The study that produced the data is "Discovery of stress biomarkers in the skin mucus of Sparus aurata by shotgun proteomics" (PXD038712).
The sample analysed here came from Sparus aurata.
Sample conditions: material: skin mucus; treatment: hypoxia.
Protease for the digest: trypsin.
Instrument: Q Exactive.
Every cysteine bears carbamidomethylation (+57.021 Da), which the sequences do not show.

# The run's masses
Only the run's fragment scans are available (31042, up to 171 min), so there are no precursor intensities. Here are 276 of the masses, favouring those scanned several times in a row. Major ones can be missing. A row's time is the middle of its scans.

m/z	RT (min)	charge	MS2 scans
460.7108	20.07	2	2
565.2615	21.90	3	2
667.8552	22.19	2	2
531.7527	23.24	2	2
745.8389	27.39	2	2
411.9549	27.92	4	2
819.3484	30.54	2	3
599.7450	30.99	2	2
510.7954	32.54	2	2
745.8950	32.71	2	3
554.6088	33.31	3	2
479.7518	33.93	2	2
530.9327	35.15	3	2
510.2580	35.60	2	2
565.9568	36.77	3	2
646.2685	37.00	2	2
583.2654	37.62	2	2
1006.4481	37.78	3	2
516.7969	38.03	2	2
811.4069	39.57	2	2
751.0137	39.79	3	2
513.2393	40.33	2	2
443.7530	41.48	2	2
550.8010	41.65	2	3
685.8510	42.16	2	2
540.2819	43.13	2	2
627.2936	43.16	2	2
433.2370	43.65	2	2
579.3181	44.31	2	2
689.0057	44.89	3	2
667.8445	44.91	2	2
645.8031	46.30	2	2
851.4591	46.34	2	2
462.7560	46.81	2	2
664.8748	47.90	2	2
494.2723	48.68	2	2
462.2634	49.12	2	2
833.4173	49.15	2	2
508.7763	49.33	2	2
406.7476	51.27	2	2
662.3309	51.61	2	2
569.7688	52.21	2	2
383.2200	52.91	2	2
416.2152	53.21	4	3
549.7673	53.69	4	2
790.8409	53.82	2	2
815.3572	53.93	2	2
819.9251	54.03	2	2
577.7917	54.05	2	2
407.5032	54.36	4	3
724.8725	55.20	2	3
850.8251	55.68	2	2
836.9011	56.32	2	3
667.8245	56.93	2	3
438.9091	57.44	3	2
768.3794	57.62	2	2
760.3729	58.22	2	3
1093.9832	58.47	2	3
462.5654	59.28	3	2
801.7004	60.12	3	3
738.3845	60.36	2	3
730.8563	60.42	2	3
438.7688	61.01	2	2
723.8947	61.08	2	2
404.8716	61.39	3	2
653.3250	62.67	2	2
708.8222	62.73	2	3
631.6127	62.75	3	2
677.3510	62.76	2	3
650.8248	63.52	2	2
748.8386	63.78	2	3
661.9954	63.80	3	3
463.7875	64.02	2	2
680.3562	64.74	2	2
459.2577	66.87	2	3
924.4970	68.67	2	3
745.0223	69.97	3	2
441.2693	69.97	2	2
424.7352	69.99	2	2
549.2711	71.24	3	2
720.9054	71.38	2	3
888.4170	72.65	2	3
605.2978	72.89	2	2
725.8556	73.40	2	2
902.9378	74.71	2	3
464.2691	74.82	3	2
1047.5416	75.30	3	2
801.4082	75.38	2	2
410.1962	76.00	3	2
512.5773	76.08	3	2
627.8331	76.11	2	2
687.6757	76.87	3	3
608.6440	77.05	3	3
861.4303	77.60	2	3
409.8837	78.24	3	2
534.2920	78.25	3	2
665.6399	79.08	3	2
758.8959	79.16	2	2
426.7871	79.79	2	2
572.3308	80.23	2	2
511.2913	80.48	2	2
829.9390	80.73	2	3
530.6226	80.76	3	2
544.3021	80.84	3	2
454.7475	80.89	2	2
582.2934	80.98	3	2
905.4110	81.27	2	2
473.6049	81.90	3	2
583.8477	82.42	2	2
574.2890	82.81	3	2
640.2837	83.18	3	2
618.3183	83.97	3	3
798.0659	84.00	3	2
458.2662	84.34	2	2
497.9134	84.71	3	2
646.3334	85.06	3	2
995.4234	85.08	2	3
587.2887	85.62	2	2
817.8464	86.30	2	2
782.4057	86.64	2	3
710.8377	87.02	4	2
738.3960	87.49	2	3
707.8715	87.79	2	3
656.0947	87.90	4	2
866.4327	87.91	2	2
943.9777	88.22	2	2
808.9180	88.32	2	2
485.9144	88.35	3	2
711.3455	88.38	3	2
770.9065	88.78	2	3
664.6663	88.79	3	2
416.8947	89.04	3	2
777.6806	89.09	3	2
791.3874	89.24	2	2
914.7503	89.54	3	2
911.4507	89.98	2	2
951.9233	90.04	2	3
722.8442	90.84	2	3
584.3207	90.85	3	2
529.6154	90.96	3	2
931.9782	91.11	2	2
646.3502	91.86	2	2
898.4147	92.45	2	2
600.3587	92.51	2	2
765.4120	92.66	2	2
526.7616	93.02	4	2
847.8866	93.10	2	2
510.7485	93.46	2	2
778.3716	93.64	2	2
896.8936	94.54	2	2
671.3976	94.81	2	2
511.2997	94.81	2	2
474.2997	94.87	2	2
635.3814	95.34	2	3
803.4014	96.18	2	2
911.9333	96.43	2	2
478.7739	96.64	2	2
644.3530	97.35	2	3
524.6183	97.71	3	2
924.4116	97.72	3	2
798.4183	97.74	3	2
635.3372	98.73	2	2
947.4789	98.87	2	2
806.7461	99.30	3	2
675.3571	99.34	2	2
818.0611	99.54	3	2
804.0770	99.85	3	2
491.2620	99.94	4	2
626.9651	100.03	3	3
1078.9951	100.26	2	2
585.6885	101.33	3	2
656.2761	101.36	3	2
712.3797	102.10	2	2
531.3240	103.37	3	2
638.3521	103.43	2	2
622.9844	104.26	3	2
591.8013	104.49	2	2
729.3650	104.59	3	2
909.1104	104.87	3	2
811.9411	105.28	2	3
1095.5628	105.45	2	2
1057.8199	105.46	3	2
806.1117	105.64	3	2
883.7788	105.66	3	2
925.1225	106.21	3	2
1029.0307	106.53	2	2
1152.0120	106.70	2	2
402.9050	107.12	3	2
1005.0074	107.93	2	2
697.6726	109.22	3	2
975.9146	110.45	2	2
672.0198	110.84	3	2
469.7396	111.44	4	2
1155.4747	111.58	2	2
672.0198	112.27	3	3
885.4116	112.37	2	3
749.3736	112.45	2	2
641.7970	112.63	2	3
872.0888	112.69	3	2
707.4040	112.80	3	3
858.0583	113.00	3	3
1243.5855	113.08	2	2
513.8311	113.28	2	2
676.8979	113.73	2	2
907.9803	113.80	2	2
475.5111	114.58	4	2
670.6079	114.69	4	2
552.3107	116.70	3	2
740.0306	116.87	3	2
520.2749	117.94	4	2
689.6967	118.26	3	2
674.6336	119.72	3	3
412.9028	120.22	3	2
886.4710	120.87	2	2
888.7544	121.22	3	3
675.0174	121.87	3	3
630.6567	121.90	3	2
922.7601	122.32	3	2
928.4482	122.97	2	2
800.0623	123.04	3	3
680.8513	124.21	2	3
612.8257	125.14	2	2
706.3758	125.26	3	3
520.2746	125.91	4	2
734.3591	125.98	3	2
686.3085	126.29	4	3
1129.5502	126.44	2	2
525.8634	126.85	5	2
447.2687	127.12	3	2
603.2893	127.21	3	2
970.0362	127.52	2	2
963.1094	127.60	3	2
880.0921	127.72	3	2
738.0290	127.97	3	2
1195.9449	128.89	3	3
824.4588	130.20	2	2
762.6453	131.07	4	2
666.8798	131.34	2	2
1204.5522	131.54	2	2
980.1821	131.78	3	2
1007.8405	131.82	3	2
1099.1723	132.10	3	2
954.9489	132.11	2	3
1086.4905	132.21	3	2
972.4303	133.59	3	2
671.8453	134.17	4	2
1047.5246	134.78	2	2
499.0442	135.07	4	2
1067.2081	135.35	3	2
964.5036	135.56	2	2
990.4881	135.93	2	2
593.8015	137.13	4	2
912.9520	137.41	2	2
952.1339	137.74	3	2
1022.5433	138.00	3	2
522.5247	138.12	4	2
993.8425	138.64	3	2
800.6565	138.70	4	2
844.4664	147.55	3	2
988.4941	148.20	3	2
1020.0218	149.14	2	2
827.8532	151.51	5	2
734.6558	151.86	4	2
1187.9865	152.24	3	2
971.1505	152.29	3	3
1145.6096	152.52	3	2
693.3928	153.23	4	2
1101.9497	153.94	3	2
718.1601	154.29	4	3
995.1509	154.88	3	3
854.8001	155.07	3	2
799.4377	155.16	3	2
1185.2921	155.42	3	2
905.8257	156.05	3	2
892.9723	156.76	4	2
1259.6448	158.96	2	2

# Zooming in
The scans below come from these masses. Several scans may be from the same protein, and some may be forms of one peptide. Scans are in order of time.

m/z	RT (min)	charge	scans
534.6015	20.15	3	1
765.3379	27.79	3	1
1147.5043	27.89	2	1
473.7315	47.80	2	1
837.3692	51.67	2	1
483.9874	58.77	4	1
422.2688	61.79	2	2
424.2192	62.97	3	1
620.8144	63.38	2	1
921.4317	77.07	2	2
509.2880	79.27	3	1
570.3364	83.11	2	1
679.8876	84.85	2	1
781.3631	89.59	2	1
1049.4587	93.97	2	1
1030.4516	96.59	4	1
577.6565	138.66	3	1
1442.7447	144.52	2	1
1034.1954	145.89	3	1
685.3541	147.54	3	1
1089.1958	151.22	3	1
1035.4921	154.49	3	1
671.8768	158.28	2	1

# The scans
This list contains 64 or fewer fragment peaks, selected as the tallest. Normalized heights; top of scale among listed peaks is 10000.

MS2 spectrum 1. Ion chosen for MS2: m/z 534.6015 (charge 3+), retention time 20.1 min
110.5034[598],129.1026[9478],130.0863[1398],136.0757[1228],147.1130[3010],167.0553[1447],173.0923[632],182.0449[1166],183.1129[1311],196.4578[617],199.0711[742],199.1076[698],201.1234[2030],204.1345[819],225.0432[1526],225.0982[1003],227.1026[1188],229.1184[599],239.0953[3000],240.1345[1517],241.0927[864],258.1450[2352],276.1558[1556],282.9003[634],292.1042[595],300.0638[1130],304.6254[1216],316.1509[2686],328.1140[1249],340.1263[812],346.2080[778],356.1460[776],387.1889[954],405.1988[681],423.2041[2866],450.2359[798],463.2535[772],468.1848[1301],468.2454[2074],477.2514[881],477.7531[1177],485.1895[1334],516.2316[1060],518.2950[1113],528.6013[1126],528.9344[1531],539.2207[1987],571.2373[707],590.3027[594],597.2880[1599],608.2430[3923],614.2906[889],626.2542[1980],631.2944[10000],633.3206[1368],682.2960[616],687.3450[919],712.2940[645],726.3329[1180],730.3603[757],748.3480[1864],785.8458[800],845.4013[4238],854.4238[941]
Interpretation: EVKEEEKVPEEEK
Estimated confidence: secure, 99%
Source protein: Histone deacetylase 1 (HDAC1, A0A671WHX6)
Explained peaks:
m/z 147.1130: y1 +K
m/z 276.1558: y2 +E
m/z 405.1988: y3 +E
m/z 631.2944: y5 +PE
m/z 316.1509: y5 2+
m/z 730.3603: y6 +V
m/z 687.3450: y11 2+
m/z 229.1184: b2 +EV
m/z 129.1026: y1-H2O
m/z 130.0863: y1-NH3
m/z 258.1450: y2-H2O
m/z 387.1889: y3-H2O
m/z 516.2316: y4-H2O
m/z 614.2906: y10-H2O 2+
m/z 468.2454: b4-H2O
m/z 597.2880: b5-H2O
m/z 726.3329: b6-H2O
m/z 854.4238: b7-H2O
m/z 477.2514: b8-H2O 2+
m/z 590.3027: b10-H2O 2+
m/z 201.1234: a2
m/z 528.6013: prec-H2O 3+
m/z 356.1460: internal PEE
m/z 485.1895: internal PEEE
m/z 528.9344: prec-H2O 3+ 13C
Further peaks fit a co-eluting peptide: HSDQASMPDDTAAQK [z=3] - b2 225.0982, b3 340.1263, y3 346.2080, b4 468.1848, y5 518.2950, b5 539.2207, b6 626.2542, y6 633.3206, y7 748.3480, y8 845.4013

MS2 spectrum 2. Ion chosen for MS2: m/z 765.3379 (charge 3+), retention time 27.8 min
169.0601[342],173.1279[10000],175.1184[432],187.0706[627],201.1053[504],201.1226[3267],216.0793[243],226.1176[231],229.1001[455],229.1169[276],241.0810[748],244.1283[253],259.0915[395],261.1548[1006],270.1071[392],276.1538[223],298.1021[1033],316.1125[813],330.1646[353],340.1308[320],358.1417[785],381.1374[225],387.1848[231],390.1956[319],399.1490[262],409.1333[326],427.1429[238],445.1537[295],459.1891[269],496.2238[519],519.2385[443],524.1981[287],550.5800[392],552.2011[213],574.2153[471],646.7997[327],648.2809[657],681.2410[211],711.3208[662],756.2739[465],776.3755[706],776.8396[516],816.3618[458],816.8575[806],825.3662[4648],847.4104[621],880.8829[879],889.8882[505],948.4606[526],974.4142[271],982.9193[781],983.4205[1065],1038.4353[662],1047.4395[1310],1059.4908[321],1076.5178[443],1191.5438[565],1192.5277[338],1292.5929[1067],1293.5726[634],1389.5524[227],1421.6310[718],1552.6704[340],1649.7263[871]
Interpretation: TVEGEEPMETDQTAKEEENK
Estimated confidence: secure, 99%
Source protein: Heat shock protein 4a (HSPA4, A0A671TS23)
Explained peaks:
m/z 261.1548: y2 +NK
m/z 390.1956: y3 +E
m/z 519.2385: y4 +E
m/z 648.2809: y5 +E
m/z 776.3755: y6 +K
m/z 847.4104: y7 +A
m/z 948.4606: y8 +T
m/z 1076.5178: y9 +Q
m/z 1191.5438: y10 +D
m/z 1292.5929: y11 +T
m/z 646.7997: y11 2+
m/z 1421.6310: y12 +E
m/z 711.3208: y12 2+
m/z 1552.6704: y13 +M
m/z 776.8396: y13 2+
m/z 1649.7263: y14 +P
m/z 825.3662: y14 2+
m/z 889.8882: y15 2+ +E
m/z 982.9193: y17 2+ +GE
m/z 1047.4395: y18 2+ +E
m/z 201.1226: b2 +TV
m/z 330.1646: b3 +E
m/z 387.1848: b4 +G
m/z 244.1283: y2-NH3
m/z 1059.4908: y9-NH3
m/z 816.3618: y14-H2O 2+
m/z 816.8575: y14-NH3 2+
m/z 880.8829: y15-H2O 2+
m/z 974.4142: y17-NH3 2+
m/z 1038.4353: y18-H2O 2+
m/z 173.1279: a2
m/z 169.0601: internal EG-H2O
m/z 187.0706: internal EG
m/z 201.1053: internal PM-CO
m/z 229.1001: internal PM
m/z 229.1169: internal VE
m/z 241.0810: internal EE-H2O
m/z 259.0915: internal EE
m/z 298.1021: internal EGE-H2O
m/z 316.1125: internal EGE
m/z 340.1308: internal EPM-H2O
m/z 358.1417: internal EPM
m/z 445.1537: internal EGEE
m/z 459.1891: internal PMET
m/z 574.2153: internal PMETD
m/z 983.4205: y17 2+ 13C

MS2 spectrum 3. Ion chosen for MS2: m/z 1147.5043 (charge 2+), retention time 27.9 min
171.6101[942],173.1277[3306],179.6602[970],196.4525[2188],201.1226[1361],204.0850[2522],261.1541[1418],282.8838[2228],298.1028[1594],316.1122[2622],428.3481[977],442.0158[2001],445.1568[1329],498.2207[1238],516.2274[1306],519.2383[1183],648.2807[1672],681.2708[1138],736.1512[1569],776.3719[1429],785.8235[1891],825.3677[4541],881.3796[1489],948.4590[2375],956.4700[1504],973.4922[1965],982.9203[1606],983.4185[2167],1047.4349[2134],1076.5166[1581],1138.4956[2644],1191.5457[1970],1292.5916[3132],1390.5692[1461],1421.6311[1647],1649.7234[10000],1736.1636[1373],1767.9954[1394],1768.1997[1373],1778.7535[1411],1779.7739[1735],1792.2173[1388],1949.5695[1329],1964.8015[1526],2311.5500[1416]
Same neutral mass as scan 2, at another charge and at about the same time. The peaks in common include scan 2's y9, y10, y11, y12, y14, y14 2+, y17 2+ and y18 2+.
Interpretation: TVEGEEPMETDQTAKEEENK
Estimated confidence: secure, 99%
Source protein: Heat shock protein 4a (HSPA4, A0A671TS23)
Explained peaks:
m/z 261.1541: y2 +NK
m/z 519.2383: y4 +EE
m/z 648.2807: y5 +E
m/z 776.3719: y6 +K
m/z 948.4590: y8 +TA
m/z 1076.5166: y9 +Q
m/z 1191.5457: y10 +D
m/z 1292.5916: y11 +T
m/z 1421.6311: y12 +E
m/z 1649.7234: y14 +PM
m/z 825.3677: y14 2+
m/z 1778.7535: y15 +E
m/z 982.9203: y17 2+ +GE
m/z 1047.4349: y18 2+ +E
m/z 201.1226: b2 +TV
m/z 516.2274: b5 +EGE
m/z 881.3796: y15-NH3 2+
m/z 498.2207: b5-H2O
m/z 173.1277: a2
m/z 1138.4956: prec-H2O 2+
m/z 298.1028: internal EGE-H2O
m/z 316.1122: internal EGE
m/z 445.1568: internal EGEE
m/z 983.4185: y17 2+ 13C

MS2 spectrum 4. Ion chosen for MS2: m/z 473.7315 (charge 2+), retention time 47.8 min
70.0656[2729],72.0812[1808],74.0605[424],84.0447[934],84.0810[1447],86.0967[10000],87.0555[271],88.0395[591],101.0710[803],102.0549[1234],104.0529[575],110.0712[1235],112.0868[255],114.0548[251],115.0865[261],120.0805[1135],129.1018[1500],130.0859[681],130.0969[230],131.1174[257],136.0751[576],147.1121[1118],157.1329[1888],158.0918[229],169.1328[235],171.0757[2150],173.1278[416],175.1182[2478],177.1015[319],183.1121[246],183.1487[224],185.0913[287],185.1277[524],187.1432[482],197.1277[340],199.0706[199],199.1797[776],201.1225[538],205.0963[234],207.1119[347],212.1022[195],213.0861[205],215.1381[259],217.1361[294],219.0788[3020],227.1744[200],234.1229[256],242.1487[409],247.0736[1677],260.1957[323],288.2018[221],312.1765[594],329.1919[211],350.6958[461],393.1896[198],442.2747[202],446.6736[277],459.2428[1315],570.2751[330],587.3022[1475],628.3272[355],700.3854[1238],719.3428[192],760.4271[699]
Interpretation: DMLQFHR
Estimated confidence: secure, 99%
Source protein: mannose-1-phosphate guanylyltransferase (GMPPB, A0A671XWE4)
Explained peaks:
m/z 175.1182: y1 +R
m/z 312.1765: y2 +H
m/z 459.2428: y3 +F
m/z 587.3022: y4 +Q
m/z 700.3854: y5 +L
m/z 350.6958: y5 2+
m/z 247.0736: b2 +DM
m/z 158.0918: y1-NH3
m/z 570.2751: y4-NH3
m/z 88.0395: a1
m/z 219.0788: a2
m/z 242.1487: internal LQ
m/z 84.0447: immonium Q-NH3
m/z 86.0967: immonium L/I
m/z 101.0710: immonium Q
m/z 104.0529: immonium M
m/z 110.0712: immonium H
m/z 112.0868: immonium R-NH3
m/z 120.0805: immonium F

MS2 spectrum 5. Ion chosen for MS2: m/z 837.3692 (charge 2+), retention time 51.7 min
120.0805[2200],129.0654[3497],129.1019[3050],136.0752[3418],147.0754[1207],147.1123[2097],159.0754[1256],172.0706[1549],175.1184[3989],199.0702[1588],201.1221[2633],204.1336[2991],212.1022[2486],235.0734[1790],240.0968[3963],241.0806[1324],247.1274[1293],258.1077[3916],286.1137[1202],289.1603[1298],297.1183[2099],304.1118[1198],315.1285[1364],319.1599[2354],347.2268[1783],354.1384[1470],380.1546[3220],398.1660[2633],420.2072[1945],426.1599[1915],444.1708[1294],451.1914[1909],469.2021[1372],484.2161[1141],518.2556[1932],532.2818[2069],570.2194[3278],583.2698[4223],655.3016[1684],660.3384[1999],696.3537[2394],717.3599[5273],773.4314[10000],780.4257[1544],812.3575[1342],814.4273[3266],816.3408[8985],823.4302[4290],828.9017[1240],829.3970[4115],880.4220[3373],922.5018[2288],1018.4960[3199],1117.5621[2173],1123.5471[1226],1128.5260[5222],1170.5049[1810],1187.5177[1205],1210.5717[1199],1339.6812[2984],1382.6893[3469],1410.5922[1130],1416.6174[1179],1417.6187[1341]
Interpretation: EQGTAENKPPEMDID
Estimated confidence: probable, 90%
Source protein: Heat shock protein 4a (HSPA4, A0A671TS23)
Explained peaks:
m/z 247.1274: y2 +ID
m/z 816.3408: y7
m/z 1187.5177: y10 +ENK
m/z 1416.6174: y13 +GTA
m/z 258.1077: b2 +EQ
m/z 315.1285: b3 +G
m/z 240.0968: b2-H2O
m/z 241.0806: b2-NH3
m/z 297.1183: b3-H2O
m/z 398.1660: b4-H2O
m/z 469.2021: b5-H2O
m/z 1417.6187: y13 13C

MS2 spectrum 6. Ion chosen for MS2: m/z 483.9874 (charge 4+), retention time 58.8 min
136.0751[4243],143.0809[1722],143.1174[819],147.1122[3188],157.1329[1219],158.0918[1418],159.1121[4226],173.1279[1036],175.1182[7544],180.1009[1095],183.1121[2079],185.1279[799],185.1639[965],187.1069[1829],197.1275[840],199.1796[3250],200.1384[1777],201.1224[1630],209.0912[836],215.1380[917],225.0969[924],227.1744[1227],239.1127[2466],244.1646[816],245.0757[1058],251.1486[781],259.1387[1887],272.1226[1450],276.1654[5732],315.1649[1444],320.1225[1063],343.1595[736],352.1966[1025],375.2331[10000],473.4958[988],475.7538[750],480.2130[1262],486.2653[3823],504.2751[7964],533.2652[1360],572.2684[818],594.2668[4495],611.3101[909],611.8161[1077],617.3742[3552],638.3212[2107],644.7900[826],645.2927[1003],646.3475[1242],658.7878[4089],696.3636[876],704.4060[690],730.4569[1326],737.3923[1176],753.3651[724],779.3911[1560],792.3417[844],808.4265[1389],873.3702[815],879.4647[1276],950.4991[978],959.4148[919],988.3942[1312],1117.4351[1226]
Interpretation: AKDEQYSHLDELEVTR
Estimated confidence: secure, 99%
Source protein: Heat shock protein 4a (HSPA4, A0A671TS23)
Explained peaks:
m/z 175.1182: y1 +R
m/z 276.1654: y2 +T
m/z 375.2331: y3 +V
m/z 504.2751: y4 +E
m/z 200.1384: b2 +AK
m/z 315.1649: b3 +D
m/z 572.2684: b5 +EQ
m/z 959.4148: b8 +YSH
m/z 480.2130: b8 2+
m/z 594.2668: b10 2+ +LD
m/z 658.7878: b11 2+ +E
m/z 158.0918: y1-NH3
m/z 259.1387: y2-NH3
m/z 486.2653: y4-H2O
m/z 183.1121: b2-NH3
m/z 173.1279: internal VT-CO
m/z 201.1224: internal VT
m/z 225.0969: internal SH
m/z 245.0757: internal DE
m/z 251.1486: internal HL
m/z 136.0751: immonium Y

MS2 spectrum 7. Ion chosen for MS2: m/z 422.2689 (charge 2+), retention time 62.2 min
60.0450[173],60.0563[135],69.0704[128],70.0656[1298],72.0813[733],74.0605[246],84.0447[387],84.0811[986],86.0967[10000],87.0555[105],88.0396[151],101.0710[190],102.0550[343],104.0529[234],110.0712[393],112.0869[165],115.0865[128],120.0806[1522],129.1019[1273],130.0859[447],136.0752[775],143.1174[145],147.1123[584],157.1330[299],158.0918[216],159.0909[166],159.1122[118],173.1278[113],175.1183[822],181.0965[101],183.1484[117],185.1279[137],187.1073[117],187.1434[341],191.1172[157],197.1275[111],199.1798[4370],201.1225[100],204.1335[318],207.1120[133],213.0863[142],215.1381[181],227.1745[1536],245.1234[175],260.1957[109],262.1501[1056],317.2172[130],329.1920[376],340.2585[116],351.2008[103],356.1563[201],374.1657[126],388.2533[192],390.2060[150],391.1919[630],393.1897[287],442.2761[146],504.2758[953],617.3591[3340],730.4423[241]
Interpretation: ILLESLR
Estimated confidence: outside chance, 20%
Other contenders: IILPM(+15.99)IK (outside chance, 10%); anything else (favoured, 70%)
The evidence is split between these peptides.
Source protein: phosphatidylinositol-3,4,5-trisphosphate 5-phosphatase (INPPL1, A0A671VNA5), if the peptide is right
Explained peaks, assuming the first:
m/z 175.1183: y1 +R
m/z 504.2758: y4 +ESL
m/z 617.3591: y5 +L
m/z 730.4423: y6 +L
m/z 227.1745: b2 +IL
m/z 340.2585: b3 +L
m/z 158.0918: y1-NH3
m/z 199.1798: a2
m/z 173.1278: internal SL-CO
m/z 201.1225: internal SL
m/z 60.0450: immonium S
m/z 84.0447: immonium E-H2O
m/z 86.0967: immonium L/I
m/z 102.0550: immonium E
m/z 112.0869: immonium R-NH3

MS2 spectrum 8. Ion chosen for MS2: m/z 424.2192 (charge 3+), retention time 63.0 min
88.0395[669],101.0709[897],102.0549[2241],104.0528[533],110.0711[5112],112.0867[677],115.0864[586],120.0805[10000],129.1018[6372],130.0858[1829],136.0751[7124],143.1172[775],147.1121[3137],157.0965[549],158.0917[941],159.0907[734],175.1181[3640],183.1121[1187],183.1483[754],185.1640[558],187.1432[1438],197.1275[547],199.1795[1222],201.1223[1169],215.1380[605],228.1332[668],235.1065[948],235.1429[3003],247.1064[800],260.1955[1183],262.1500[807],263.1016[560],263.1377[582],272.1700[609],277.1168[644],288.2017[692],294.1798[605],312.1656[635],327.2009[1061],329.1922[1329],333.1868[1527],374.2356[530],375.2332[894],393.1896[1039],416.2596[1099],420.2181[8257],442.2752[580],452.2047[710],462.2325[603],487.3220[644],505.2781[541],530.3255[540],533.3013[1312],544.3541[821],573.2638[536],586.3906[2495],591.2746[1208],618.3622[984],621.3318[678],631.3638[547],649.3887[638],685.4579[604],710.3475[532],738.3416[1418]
Interpretation: KADFEFISGTR
Estimated confidence: secure, 99%
Source protein: 3'-phosphoadenosine 5'-phosphosulfate synthase 2a (PAPSS2, A0A671WQR6)
Explained peaks:
m/z 175.1181: y1 +R
m/z 333.1868: y3 +GT
m/z 420.2181: y4 +S
m/z 533.3013: y5 +I
m/z 462.2325: b4
m/z 591.2746: b5 +E
m/z 738.3416: b6 +F
m/z 158.0917: y1-NH3
m/z 183.1121: b2-NH3
m/z 573.2638: b5-H2O
m/z 710.3475: a6
m/z 88.0395: immonium D
m/z 102.0549: immonium E
m/z 112.0867: immonium R-NH3
m/z 120.0805: immonium F

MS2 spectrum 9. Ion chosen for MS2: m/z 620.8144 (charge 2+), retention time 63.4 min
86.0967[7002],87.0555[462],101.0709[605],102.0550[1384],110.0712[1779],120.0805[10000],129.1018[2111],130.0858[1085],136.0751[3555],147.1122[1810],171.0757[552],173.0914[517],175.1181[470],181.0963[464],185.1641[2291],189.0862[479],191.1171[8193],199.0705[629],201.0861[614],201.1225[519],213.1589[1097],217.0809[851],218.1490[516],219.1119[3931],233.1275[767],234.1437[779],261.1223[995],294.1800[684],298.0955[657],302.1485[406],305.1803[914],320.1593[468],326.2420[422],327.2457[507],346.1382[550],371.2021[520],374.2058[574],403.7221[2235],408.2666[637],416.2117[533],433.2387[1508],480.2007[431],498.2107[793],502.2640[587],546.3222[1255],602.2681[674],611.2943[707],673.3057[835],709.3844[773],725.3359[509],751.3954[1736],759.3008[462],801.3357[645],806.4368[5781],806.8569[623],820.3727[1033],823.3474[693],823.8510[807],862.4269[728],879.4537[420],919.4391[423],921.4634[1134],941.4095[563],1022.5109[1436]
Interpretation: AFTDPYIQSAK
Estimated confidence: secure, 99%
Source protein: Heat shock protein 4a (HSPA4, A0A671TS23)
Explained peaks:
m/z 147.1122: y1 +K
m/z 218.1490: y2 +A
m/z 305.1803: y3 +S
m/z 433.2387: y4 +Q
m/z 546.3222: y5 +I
m/z 709.3844: y6 +Y
m/z 806.4368: y7 +P
m/z 403.7221: y7 2+
m/z 921.4634: y8 +D
m/z 1022.5109: y9 +T
m/z 219.1119: b2 +AF
m/z 320.1593: b3 +T
m/z 129.1018: y1-H2O
m/z 130.0858: y1-NH3
m/z 201.1225: y2-NH3
m/z 416.2117: y4-NH3
m/z 302.1485: b3-H2O
m/z 191.1171: a2
m/z 189.0862: internal TD-CO
m/z 199.0705: internal TD-H2O
m/z 217.0809: internal TD
m/z 233.1275: internal PY-CO
m/z 261.1223: internal PY
m/z 374.2058: internal PYI
m/z 502.2640: internal PYIQ
m/z 86.0967: immonium L/I
m/z 101.0709: immonium Q
m/z 120.0805: immonium F
m/z 136.0751: immonium Y
Further peaks fit a co-eluting peptide: HCSIINSEVFAACHSK [z=3] - y2 234.1437, b2 298.0955, y3 371.2021, b4 498.2107, y5 602.2681, b5 611.2943, y6 673.3057, b6 725.3359, y7 820.3727, y8 919.4391, b8 941.4095

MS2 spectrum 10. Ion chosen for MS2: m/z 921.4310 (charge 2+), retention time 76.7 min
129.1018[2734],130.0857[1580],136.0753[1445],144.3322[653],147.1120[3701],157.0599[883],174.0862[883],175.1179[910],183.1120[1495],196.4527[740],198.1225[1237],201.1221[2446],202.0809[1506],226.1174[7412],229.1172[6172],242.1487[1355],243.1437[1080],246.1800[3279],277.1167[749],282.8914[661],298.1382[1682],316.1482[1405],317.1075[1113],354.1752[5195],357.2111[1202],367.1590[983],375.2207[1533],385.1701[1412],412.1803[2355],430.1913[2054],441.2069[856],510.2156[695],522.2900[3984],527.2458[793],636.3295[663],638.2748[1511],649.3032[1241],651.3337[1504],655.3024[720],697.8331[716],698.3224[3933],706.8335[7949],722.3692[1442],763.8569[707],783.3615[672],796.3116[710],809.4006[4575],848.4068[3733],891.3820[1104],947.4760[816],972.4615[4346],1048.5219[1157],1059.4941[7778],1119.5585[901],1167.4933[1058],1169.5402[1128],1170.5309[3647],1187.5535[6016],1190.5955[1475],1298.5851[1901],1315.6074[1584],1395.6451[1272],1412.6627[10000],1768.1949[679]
Interpretation: LDSNPQQSYSAEFEVK
Estimated confidence: secure, 99%
Source protein: Complement C3-like (LOC115582857, A0A671YR33)
Explained peaks:
m/z 147.1120: y1 +K
m/z 246.1800: y2 +V
m/z 375.2207: y3 +E
m/z 522.2900: y4 +F
m/z 651.3337: y5 +E
m/z 722.3692: y6 +A
m/z 809.4006: y7 +S
m/z 972.4615: y8 +Y
m/z 1059.4941: y9 +S
m/z 1187.5535: y10 +Q
m/z 1315.6074: y11 +Q
m/z 1412.6627: y12 +P
m/z 706.8335: y12 2+
m/z 763.8569: y13 2+ +N
m/z 229.1172: b2 +LD
m/z 316.1482: b3 +S
m/z 430.1913: b4 +N
m/z 527.2458: b5 +P
m/z 655.3024: b6 +Q
m/z 783.3615: b7 +Q
m/z 129.1018: y1-H2O
m/z 130.0857: y1-NH3
m/z 357.2111: y3-H2O
m/z 1169.5402: y10-H2O
m/z 1170.5309: y10-NH3
m/z 1298.5851: y11-NH3
m/z 649.3032: y11-H2O 2+
m/z 1395.6451: y12-NH3
m/z 697.8331: y12-H2O 2+
m/z 698.3224: y12-NH3 2+
m/z 298.1382: b3-H2O
m/z 412.1803: b4-H2O
m/z 510.2156: b5-NH3
m/z 638.2748: b6-NH3
m/z 201.1221: a2
m/z 174.0862: internal SN-CO
m/z 198.1225: internal PQ-CO
m/z 202.0809: internal SN
m/z 226.1174: internal PQ
m/z 277.1167: internal EF
m/z 317.1075: internal DSN
m/z 354.1752: internal PQQ
m/z 441.2069: internal PQQS
m/z 136.0753: immonium Y

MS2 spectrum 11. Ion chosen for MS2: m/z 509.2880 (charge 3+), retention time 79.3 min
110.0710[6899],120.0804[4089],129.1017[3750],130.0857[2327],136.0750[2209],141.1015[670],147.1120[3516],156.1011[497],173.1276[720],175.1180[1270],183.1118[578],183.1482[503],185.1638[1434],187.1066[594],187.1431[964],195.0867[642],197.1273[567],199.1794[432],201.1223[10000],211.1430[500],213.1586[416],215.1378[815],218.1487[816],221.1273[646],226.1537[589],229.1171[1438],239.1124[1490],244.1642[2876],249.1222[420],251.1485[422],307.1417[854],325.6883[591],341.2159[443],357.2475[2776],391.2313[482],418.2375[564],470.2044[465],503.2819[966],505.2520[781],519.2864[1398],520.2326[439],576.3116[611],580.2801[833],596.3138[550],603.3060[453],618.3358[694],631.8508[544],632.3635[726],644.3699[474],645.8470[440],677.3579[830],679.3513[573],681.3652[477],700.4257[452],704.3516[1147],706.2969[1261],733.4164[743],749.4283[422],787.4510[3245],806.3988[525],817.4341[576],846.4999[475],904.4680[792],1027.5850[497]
Interpretation: HTFLEQLRPSVAK
Estimated confidence: probable, 90%
Source protein: Crystallin, zeta (quinone reductase)-like 1 (cryzl1, A0A671WT49)
Explained peaks:
m/z 147.1120: y1 +K
m/z 218.1487: y2 +A
m/z 1027.5850: y9
m/z 644.3699: y11 2+ +FL
m/z 239.1124: b2 +HT
m/z 129.1017: y1-H2O
m/z 130.0857: y1-NH3
m/z 201.1223: y2-NH3
m/z 596.3138: b10-H2O 2+
m/z 645.8470: b11-H2O 2+
m/z 681.3652: b12-H2O 2+
m/z 503.2819: prec-H2O 3+
m/z 187.1066: internal SV
m/z 221.1273: internal TF-CO
m/z 249.1222: internal TF
m/z 110.0710: immonium H
m/z 120.0804: immonium F

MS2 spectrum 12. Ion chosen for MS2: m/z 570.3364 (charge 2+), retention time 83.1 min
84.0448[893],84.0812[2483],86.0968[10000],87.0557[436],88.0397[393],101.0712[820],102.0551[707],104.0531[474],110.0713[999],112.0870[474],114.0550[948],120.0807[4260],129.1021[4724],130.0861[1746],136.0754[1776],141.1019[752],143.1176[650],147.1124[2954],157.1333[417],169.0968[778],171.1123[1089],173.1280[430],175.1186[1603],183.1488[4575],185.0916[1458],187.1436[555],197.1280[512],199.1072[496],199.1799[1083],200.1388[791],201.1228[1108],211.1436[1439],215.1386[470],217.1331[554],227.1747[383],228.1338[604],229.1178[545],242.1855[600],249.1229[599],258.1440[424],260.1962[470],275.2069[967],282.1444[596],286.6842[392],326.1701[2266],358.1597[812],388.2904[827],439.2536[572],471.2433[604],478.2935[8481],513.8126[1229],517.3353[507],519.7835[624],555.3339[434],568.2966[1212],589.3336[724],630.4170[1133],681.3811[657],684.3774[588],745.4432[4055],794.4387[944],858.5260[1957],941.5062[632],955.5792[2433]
Interpretation: (+42.01)-AAPIDLELKK
Estimated confidence: secure, 99%
Source protein: Prefoldin subunit 1 (PFDN1, A0A671TU49)
Explained peaks:
m/z 147.1124: y1 +K
m/z 275.2069: y2 +K
m/z 388.2904: y3 +L
m/z 517.3353: y4 +E
m/z 630.4170: y5 +L
m/z 745.4432: y6 +D
m/z 858.5260: y7 +I
m/z 955.5792: y8 +P
m/z 478.2935: y8 2+
m/z 513.8126: y9 2+ +A
m/z 114.0550: b1 +(+42.01)-A
m/z 185.0916: b2 +A
m/z 282.1444: b3 +P
m/z 129.1021: y1-H2O
m/z 130.0861: y1-NH3
m/z 141.1019: internal AP-CO
m/z 169.0968: internal AP
m/z 183.1488: internal PI-CO
m/z 201.1228: internal ID-CO
m/z 211.1436: internal PI
m/z 229.1178: internal ID
m/z 242.1855: internal LK
m/z 326.1701: internal PID
m/z 358.1597: internal DLE
m/z 439.2536: internal PIDL
m/z 471.2433: internal IDLE
m/z 568.2966: internal PIDLE
m/z 681.3811: internal PIDLEL
m/z 84.0448: immonium E-H2O
m/z 84.0812: immonium K-NH3
m/z 86.0968: immonium L/I
m/z 88.0397: immonium D
m/z 102.0551: immonium E

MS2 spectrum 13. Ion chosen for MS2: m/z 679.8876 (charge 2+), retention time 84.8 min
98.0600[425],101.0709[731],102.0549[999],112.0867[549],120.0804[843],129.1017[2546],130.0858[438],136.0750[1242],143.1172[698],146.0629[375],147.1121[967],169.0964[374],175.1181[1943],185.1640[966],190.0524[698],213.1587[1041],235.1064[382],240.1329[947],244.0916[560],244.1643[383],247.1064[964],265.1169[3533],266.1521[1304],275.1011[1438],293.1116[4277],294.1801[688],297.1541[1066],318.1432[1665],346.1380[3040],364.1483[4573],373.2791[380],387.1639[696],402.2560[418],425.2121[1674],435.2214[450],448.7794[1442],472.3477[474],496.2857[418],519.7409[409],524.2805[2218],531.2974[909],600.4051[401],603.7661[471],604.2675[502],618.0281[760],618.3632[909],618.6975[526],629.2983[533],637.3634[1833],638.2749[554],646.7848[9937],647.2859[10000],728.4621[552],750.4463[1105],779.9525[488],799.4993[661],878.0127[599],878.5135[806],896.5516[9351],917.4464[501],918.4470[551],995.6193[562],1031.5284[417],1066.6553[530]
Interpretation: EYAVPAQQVLLK
Estimated confidence: secure, 99%
Source protein: Importin 7 (IPO7, A0A671WA35)
Explained peaks:
m/z 147.1121: y1 +K
m/z 373.2791: y3 +LL
m/z 472.3477: y4 +V
m/z 600.4051: y5 +Q
m/z 728.4621: y6 +Q
m/z 799.4993: y7 +A
m/z 896.5516: y8 +P
m/z 448.7794: y8 2+
m/z 995.6193: y9 +V
m/z 1066.6553: y10 +A
m/z 293.1116: b2 +EY
m/z 364.1483: b3 +A
m/z 129.1017: y1-H2O
m/z 130.0858: y1-NH3
m/z 275.1011: b2-H2O
m/z 346.1380: b3-H2O
m/z 102.0549: a1
m/z 265.1169: a2
m/z 297.1541: internal PAQ
m/z 425.2121: internal PAQQ
m/z 524.2805: internal PAQQV
m/z 637.3634: internal PAQQVL
m/z 101.0709: immonium Q
m/z 136.0750: immonium Y

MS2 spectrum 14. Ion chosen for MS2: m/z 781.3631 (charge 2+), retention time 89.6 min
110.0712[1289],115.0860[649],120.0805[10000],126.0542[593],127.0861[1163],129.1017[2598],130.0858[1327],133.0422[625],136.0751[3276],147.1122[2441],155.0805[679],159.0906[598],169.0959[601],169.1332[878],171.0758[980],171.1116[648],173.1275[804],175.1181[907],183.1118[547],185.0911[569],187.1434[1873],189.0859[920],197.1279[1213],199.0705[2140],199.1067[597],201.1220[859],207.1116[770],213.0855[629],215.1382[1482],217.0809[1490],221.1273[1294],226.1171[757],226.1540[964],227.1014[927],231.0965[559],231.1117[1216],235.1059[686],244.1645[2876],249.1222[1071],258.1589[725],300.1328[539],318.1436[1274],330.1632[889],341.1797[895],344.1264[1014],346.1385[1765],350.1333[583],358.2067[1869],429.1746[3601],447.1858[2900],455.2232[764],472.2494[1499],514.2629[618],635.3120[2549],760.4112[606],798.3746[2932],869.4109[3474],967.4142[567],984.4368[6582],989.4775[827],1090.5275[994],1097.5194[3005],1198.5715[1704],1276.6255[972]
Interpretation: ESFTLDAYYNNPK
Estimated confidence: secure, 99%
Source protein: Heat shock protein 4a (HSPA4, A0A671TS23)
Explained peaks:
m/z 147.1122: y1 +K
m/z 244.1645: y2 +P
m/z 358.2067: y3 +N
m/z 472.2494: y4 +N
m/z 635.3120: y5 +Y
m/z 798.3746: y6 +Y
m/z 869.4109: y7 +A
m/z 984.4368: y8 +D
m/z 1097.5194: y9 +L
m/z 1198.5715: y10 +T
m/z 217.0809: b2 +ES
m/z 129.1017: y1-H2O
m/z 130.0858: y1-NH3
m/z 226.1540: y2-H2O
m/z 341.1797: y3-NH3
m/z 455.2232: y4-NH3
m/z 967.4142: y8-NH3
m/z 199.0705: b2-H2O
m/z 346.1385: b3-H2O
m/z 447.1858: b4-H2O
m/z 189.0859: a2
m/z 187.1434: internal TL-CO
m/z 197.1279: internal TL-H2O
m/z 207.1116: internal SF-CO
m/z 215.1382: internal TL
m/z 221.1273: internal FT-CO
m/z 231.1117: internal FT-H2O
m/z 235.1059: internal SF
m/z 249.1222: internal FT
m/z 330.1632: internal TLD
m/z 350.1333: internal DAY
m/z 120.0805: immonium F
m/z 136.0751: immonium Y

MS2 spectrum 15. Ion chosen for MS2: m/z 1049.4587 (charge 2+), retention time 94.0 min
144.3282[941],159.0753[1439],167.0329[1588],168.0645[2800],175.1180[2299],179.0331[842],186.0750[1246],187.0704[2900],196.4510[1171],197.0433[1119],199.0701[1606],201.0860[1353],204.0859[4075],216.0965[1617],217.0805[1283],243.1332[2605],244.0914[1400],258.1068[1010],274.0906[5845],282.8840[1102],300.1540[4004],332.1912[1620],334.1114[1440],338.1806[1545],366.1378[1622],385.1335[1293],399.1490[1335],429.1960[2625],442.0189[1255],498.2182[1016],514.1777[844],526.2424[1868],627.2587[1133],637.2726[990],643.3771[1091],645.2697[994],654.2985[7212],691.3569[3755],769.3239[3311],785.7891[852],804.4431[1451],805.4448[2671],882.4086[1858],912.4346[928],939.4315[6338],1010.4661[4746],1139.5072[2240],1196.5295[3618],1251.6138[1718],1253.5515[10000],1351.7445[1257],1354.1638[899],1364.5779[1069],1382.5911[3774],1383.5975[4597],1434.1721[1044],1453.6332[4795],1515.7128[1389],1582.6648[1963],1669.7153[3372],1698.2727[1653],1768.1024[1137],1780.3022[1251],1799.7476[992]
Interpretation: DALESEAEGGEAGLDQGMYR
Estimated confidence: secure, 99%
Source protein: ARF guanine nucleotide exchange factor 2 (ARFGEF2, A0A671WX18)
Explained peaks:
m/z 175.1180: y1 +R
m/z 338.1806: y2 +Y
m/z 526.2424: y4 +GM
m/z 654.2985: y5 +Q
m/z 769.3239: y6 +D
m/z 882.4086: y7 +L
m/z 939.4315: y8 +G
m/z 1010.4661: y9 +A
m/z 1139.5072: y10 +E
m/z 1196.5295: y11 +G
m/z 1253.5515: y12 +G
m/z 1382.5911: y13 +E
m/z 1453.6332: y14 +A
m/z 1582.6648: y15 +E
m/z 1669.7153: y16 +S
m/z 187.0704: b2 +DA
m/z 300.1540: b3 +L
m/z 429.1960: b4 +E
m/z 645.2697: b6 +SE
m/z 637.2726: y5-NH3
m/z 1364.5779: y13-H2O
m/z 498.2182: b5-H2O
m/z 627.2587: b6-H2O
m/z 159.0753: a2
m/z 199.0701: internal ES-H2O
m/z 201.0860: internal EA
m/z 216.0965: internal DQ-CO
m/z 217.0805: internal ES
m/z 243.1332: internal LE
m/z 244.0914: internal DQ
m/z 258.1068: internal AEG
m/z 1383.5975: y13 13C

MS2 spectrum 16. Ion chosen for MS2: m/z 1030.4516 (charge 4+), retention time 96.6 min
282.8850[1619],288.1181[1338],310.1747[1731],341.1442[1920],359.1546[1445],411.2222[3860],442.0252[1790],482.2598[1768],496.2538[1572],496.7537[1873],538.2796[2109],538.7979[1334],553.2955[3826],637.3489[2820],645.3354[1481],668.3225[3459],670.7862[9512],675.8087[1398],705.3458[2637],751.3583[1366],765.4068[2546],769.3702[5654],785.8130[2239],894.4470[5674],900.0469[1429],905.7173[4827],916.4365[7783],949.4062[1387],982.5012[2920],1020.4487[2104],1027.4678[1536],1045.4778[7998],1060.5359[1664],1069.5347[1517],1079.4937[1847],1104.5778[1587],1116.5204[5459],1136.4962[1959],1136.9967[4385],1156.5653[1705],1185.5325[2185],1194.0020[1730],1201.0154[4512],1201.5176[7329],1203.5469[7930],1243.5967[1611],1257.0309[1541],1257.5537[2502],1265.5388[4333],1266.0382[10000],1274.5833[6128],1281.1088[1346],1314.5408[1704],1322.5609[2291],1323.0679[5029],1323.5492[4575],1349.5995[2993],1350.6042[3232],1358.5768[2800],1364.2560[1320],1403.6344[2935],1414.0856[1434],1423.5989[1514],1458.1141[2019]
Interpretation: none found

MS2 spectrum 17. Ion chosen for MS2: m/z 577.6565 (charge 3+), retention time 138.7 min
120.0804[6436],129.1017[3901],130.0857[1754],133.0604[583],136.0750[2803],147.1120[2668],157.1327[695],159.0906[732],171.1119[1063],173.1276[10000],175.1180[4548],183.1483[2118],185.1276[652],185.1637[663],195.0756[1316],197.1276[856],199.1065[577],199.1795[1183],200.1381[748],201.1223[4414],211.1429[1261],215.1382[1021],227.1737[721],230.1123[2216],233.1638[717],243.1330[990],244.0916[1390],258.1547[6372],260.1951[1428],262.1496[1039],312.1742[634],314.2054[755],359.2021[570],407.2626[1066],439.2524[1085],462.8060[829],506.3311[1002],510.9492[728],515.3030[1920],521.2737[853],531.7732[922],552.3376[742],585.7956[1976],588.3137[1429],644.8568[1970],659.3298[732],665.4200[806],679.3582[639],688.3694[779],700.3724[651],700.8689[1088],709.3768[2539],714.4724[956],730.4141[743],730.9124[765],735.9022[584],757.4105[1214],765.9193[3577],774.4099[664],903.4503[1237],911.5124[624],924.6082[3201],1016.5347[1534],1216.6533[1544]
Interpretation: SLLELLFERDPSRR
Estimated confidence: secure, 99%
Source protein: Protein kinase C (PRKCD, A0A671V8W0)
Explained peaks:
m/z 175.1180: y1 +R
m/z 515.3030: y4 +PSR
m/z 258.1547: y4 2+
m/z 531.7732: y8 2+
m/z 588.3137: y9 2+ +L
m/z 644.8568: y10 2+ +L
m/z 709.3768: y11 2+ +E
m/z 765.9193: y12 2+ +L
m/z 510.9492: y12 3+
m/z 201.1223: b2 +SL
m/z 314.2054: b3 +L
m/z 1216.6533: b10
m/z 700.8689: b12 2+ +PS
m/z 700.3724: y11-H2O 2+
m/z 757.4105: y12-NH3 2+
m/z 173.1276: a2
m/z 199.1795: internal LL-CO
m/z 215.1382: internal LE-CO
m/z 227.1737: internal LL
m/z 243.1330: internal LE
m/z 120.0804: immonium F

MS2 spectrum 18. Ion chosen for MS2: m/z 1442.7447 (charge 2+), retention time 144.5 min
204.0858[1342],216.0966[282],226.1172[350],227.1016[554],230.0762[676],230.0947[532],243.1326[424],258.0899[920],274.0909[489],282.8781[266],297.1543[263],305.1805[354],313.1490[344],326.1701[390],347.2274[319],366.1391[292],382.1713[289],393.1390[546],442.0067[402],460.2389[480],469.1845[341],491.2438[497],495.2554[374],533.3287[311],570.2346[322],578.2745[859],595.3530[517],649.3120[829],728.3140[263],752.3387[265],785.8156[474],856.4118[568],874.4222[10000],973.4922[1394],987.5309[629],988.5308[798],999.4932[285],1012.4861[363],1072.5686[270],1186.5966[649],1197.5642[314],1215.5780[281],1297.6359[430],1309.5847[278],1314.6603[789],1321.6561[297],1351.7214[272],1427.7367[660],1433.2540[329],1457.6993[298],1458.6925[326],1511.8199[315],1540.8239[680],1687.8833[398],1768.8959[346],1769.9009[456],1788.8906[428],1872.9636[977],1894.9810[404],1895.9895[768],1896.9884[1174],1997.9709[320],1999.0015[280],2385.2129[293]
Interpretation: ELPCPNTSIGQFLIQNVVPQASGESAK
Estimated confidence: probable, 90%
Source protein: Heat shock protein 4a (HSPA4, A0A671TS23)
Explained peaks:
m/z 305.1805: y3 +SAK
m/z 491.2438: y5 +GE
m/z 578.2745: y6 +S
m/z 649.3120: y7 +A
m/z 874.4222: y9 +PQ
m/z 973.4922: y10 +V
m/z 1072.5686: y11 +V
m/z 1186.5966: y12 +N
m/z 1314.6603: y13 +Q
m/z 1427.7367: y14 +I
m/z 1540.8239: y15 +L
m/z 1687.8833: y16 +F
m/z 1872.9636: y18 +GQ
m/z 2385.2129: y23
m/z 1321.6561: y25 2+ +PC
m/z 243.1326: b2 +EL
m/z 1197.5642: b11
m/z 1457.6993: b13 +FL
m/z 856.4118: y9-H2O
m/z 1297.6359: y13-NH3
m/z 216.0966: internal NT
m/z 226.1172: internal PQ
m/z 230.0947: internal PC-CO
m/z 258.0899: internal PC
m/z 297.1543: internal PQA
m/z 313.1490: internal PNT
m/z 469.1845: internal PCPN
m/z 570.2346: internal PCPNT
m/z 1458.6925: b13 13C

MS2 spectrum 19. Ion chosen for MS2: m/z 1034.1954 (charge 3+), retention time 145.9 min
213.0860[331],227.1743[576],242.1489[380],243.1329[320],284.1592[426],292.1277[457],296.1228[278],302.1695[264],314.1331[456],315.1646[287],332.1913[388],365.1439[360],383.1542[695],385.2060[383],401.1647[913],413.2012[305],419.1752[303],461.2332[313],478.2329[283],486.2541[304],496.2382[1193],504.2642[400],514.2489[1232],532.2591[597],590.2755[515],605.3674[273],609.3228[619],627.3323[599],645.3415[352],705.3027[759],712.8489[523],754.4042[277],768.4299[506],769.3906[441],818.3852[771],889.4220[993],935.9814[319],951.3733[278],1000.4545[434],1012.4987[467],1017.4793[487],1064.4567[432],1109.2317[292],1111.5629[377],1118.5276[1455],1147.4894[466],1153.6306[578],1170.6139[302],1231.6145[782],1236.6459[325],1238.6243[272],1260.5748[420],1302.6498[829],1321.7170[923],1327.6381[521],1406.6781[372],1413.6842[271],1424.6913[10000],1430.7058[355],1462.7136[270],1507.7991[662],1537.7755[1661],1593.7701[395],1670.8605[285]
Interpretation: AILQNIQTRDPAWYQALTQALDEEQGK
Estimated confidence: secure, 99%
Source protein: Importin 7 (IPO7, A0A671WA35)
Explained peaks:
m/z 332.1913: y3 +QGK
m/z 461.2332: y4 +E
m/z 590.2755: y5 +E
m/z 705.3027: y6 +D
m/z 818.3852: y7 +L
m/z 889.4220: y8 +A
m/z 1017.4793: y9 +Q
m/z 1118.5276: y10 +T
m/z 1231.6145: y11 +L
m/z 1302.6498: y12 +A
m/z 1430.7058: y13 +Q
m/z 1593.7701: y14 +Y
m/z 1153.6306: b10
m/z 1321.7170: b12 +PA
m/z 1507.7991: b13 +W
m/z 754.4042: b13 2+
m/z 1670.8605: b14 +Y
m/z 315.1646: y3-NH3
m/z 1000.4545: y9-NH3
m/z 1413.6842: y13-NH3
Further peaks fit a co-eluting peptide: ETTSLLPSEVEDYMLTLK [z=2] - b4 419.1752, b5 532.2591, y5 605.3674, b6 645.3415, y6 768.4299, y8 1012.4987, y9 1111.5629, y11 1327.6381, y12 1424.6913, y13 1537.7755

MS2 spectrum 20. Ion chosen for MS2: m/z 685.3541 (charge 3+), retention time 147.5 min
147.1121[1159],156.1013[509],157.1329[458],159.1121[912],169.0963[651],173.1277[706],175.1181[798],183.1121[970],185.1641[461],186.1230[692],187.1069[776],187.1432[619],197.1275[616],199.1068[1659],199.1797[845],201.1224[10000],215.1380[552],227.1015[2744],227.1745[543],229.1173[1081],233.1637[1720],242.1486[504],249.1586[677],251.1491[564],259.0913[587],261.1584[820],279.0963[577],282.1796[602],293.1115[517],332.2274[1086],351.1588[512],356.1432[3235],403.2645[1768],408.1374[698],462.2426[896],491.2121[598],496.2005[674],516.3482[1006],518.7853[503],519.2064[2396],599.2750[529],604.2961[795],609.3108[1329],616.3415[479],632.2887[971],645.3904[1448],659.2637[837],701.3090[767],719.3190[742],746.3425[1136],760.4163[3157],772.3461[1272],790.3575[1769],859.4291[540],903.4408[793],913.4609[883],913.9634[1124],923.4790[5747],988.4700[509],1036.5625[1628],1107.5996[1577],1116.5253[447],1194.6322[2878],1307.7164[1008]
Interpretation: DLPEEYLSAIYDEIAGKK
Estimated confidence: probable, 90%
Source protein: ARF guanine nucleotide exchange factor 2 (ARFGEF2, A0A671WX18)
Explained peaks:
m/z 147.1121: y1 +K
m/z 332.2274: y3 +GK
m/z 403.2645: y4 +A
m/z 516.3482: y5 +I
m/z 645.3904: y6 +E
m/z 760.4163: y7 +D
m/z 923.4790: y8 +Y
m/z 462.2426: y8 2+
m/z 1036.5625: y9 +I
m/z 518.7853: y9 2+
m/z 1107.5996: y10 +A
m/z 1194.6322: y11 +S
m/z 1307.7164: y12 +L
m/z 913.4609: y16 2+
m/z 609.3108: y16 3+
m/z 229.1173: b2 +DL
m/z 201.1224: a2
m/z 186.1230: internal GK
m/z 199.1068: internal PE-CO
m/z 227.1015: internal PE
m/z 242.1486: internal IAG
m/z 259.0913: internal EE
m/z 279.0963: internal YD
m/z 293.1115: internal EY
m/z 356.1432: internal PEE
m/z 408.1374: internal YDE
m/z 519.2064: internal PEEY
m/z 632.2887: internal PEEYL
m/z 719.3190: internal PEEYLS
m/z 913.9634: y16 2+ 13C

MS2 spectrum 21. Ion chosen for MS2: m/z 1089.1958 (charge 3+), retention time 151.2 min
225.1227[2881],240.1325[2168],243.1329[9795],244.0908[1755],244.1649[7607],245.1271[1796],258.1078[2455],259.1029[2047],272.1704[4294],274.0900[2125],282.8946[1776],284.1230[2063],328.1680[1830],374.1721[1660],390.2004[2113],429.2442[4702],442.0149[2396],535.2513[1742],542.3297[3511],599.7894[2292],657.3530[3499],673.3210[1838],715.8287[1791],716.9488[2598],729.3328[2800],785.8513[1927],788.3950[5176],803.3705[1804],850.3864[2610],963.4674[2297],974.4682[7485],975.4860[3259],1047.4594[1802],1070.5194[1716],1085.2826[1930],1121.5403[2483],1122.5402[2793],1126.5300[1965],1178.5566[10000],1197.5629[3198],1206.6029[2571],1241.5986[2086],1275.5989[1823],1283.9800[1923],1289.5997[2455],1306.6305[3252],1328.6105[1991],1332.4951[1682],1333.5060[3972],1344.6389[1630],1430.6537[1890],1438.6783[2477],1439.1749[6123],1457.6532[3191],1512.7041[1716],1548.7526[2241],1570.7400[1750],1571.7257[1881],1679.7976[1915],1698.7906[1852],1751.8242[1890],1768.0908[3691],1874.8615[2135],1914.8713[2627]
Interpretation: EIFPVMAQEGHLYAMELQGFWMDIGQPK
Estimated confidence: probable, 90%
Source protein: mannose-1-phosphate guanylyltransferase (GMPPB, A0A671XWE4)
Explained peaks:
m/z 244.1649: y2 +PK
m/z 429.2442: y4 +GQ
m/z 542.3297: y5 +I
m/z 657.3530: y6 +D
m/z 974.4682: y8 +WM
m/z 1121.5403: y9 +F
m/z 1178.5566: y10 +G
m/z 1306.6305: y11 +Q
m/z 1548.7526: y13 +EL
m/z 1679.7976: y14 +M
m/z 1438.6783: y25 2+
m/z 243.1329: b2 +EI
m/z 390.2004: b3 +F
m/z 788.3950: b7
m/z 1289.5997: y11-NH3
m/z 225.1227: b2-H2O
m/z 850.3864: b15-H2O 2+
m/z 1439.1749: b25-NH3 2+
m/z 245.1271: internal FP
m/z 258.1078: internal QE
m/z 328.1680: internal PVM
m/z 374.1721: internal MEL
m/z 1122.5402: y9 13C

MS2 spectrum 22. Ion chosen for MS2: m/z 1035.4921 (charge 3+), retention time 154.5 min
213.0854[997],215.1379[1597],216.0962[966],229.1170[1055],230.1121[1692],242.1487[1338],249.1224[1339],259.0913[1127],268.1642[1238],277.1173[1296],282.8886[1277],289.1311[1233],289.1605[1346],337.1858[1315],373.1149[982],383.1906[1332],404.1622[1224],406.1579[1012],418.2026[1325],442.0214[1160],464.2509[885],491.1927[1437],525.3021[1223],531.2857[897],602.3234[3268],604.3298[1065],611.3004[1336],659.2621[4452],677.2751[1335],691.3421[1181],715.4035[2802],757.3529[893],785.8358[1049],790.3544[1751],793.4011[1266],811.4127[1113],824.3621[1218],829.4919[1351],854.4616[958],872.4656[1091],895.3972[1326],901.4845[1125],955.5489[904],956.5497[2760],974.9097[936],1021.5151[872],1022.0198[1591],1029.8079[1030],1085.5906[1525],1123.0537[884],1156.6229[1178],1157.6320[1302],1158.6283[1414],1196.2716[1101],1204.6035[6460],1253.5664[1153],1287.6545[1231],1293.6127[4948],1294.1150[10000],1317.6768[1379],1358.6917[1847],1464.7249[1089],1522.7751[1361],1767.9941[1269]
Interpretation: M(+15.99)STSKSNMSDLGQSLYAMAEQLIALENR
Estimated confidence: uncertain, 55%
Other contenders: MSTSKSNM(+15.99)SDLGQSLYAMAEQLIALENR (outside chance, 30%)
Positional isomers that this scan does not fully resolve.
Source protein: Complement C1q-like protein 4 (LOC115590163, A0A671VUP3)
Explained peaks, assuming the first:
m/z 289.1605: y2 +NR
m/z 418.2026: y3 +E
m/z 531.2857: y4 +L
m/z 602.3234: y5 +A
m/z 715.4035: y6 +I
m/z 956.5497: y8 +QL
m/z 1085.5906: y9 +E
m/z 1156.6229: y10 +A
m/z 1287.6545: y11 +M
m/z 1358.6917: y12 +A
m/z 974.9097: b18 2+
m/z 1029.8079: prec-NH3 3+
m/z 1157.6320: y10 13C
m/z 1158.6283: y10 13C2

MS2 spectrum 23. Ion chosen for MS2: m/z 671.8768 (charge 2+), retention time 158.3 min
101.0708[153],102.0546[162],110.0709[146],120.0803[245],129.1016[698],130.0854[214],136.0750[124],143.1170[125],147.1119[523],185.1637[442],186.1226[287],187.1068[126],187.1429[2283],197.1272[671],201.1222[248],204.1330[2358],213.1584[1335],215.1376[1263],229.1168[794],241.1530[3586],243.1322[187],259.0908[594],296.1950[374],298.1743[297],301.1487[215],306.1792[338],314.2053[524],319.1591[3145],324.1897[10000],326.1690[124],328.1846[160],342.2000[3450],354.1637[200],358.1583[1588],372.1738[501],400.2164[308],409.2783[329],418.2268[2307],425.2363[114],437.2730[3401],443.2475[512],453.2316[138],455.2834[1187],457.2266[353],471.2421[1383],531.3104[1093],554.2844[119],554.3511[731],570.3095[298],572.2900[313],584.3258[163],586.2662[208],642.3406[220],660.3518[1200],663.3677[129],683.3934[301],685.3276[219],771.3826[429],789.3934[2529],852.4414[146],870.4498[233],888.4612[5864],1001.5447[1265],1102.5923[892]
Interpretation: no peptide assigned

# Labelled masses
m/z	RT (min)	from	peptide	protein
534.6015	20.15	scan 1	EVKEEEKVPEEEK	HDAC1
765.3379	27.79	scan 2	TVEGEEPMETDQTAKEEENK	HSPA4
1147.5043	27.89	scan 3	TVEGEEPMETDQTAKEEENK	HSPA4
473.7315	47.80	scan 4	DMLQFHR	GMPPB
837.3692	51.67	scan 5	EQGTAENKPPEMDID	HSPA4
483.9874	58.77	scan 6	AKDEQYSHLDELEVTR	HSPA4
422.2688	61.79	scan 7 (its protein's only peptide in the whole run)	ILLESLR (only a guess)	INPPL1, if the peptide is right (rests on one peptide)
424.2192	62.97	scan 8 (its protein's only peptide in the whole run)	KADFEFISGTR	PAPSS2 (rests on one peptide)
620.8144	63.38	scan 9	AFTDPYIQSAK	HSPA4
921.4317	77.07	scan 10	LDSNPQQSYSAEFEVK	Complement C3-like (A0A671YR33)
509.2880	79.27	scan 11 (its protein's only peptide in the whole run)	HTFLEQLRPSVAK	cryzl1 (rests on one peptide)
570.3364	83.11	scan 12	(+42.01)-AAPIDLELKK	PFDN1
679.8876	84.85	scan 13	EYAVPAQQVLLK	IPO7
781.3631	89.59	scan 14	ESFTLDAYYNNPK	HSPA4
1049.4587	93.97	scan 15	DALESEAEGGEAGLDQGMYR	ARFGEF2
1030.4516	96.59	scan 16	no label	-
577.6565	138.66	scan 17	SLLELLFERDPSRR	PRKCD
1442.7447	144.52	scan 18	ELPCPNTSIGQFLIQNVVPQASGESAK	HSPA4
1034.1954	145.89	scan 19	AILQNIQTRDPAWYQALTQALDEEQGK	IPO7
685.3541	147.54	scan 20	DLPEEYLSAIYDEIAGKK	ARFGEF2
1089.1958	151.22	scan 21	EIFPVMAQEGHLYAMELQGFWMDIGQPK	GMPPB
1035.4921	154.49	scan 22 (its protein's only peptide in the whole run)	M(+15.99)STSKSNMSDLGQSLYAMAEQLIALENR (site uncertain)	Complement C1q-like protein 4 (A0A671VUP3) (rests on one peptide)
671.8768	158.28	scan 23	no label	-

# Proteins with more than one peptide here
- Scans 2, 3, 5, 6, 9, 14 and 18: 6 peptides of Heat shock protein 4a (HSPA4, A0A671TS23). These scans cover residues 74-84, 438-477, 503-522, 716-731 and 823-837 of its 837 residues.
- Scans 4 and 21: 2 peptides of mannose-1-phosphate guanylyltransferase (GMPPB, A0A671XWE4). These scans cover residues 124-130 and 201-228 of its 365 residues.
- Scans 13 and 19: 2 peptides of Importin 7 (IPO7, A0A671WA35). These scans cover residues 295-306 and 965-991 of its 1051 residues.
- Scans 15 and 20: 2 peptides of ARF guanine nucleotide exchange factor 2 (ARFGEF2, A0A671WX18). These scans cover residues 871-888 and 1650-1669 of its 1846 residues.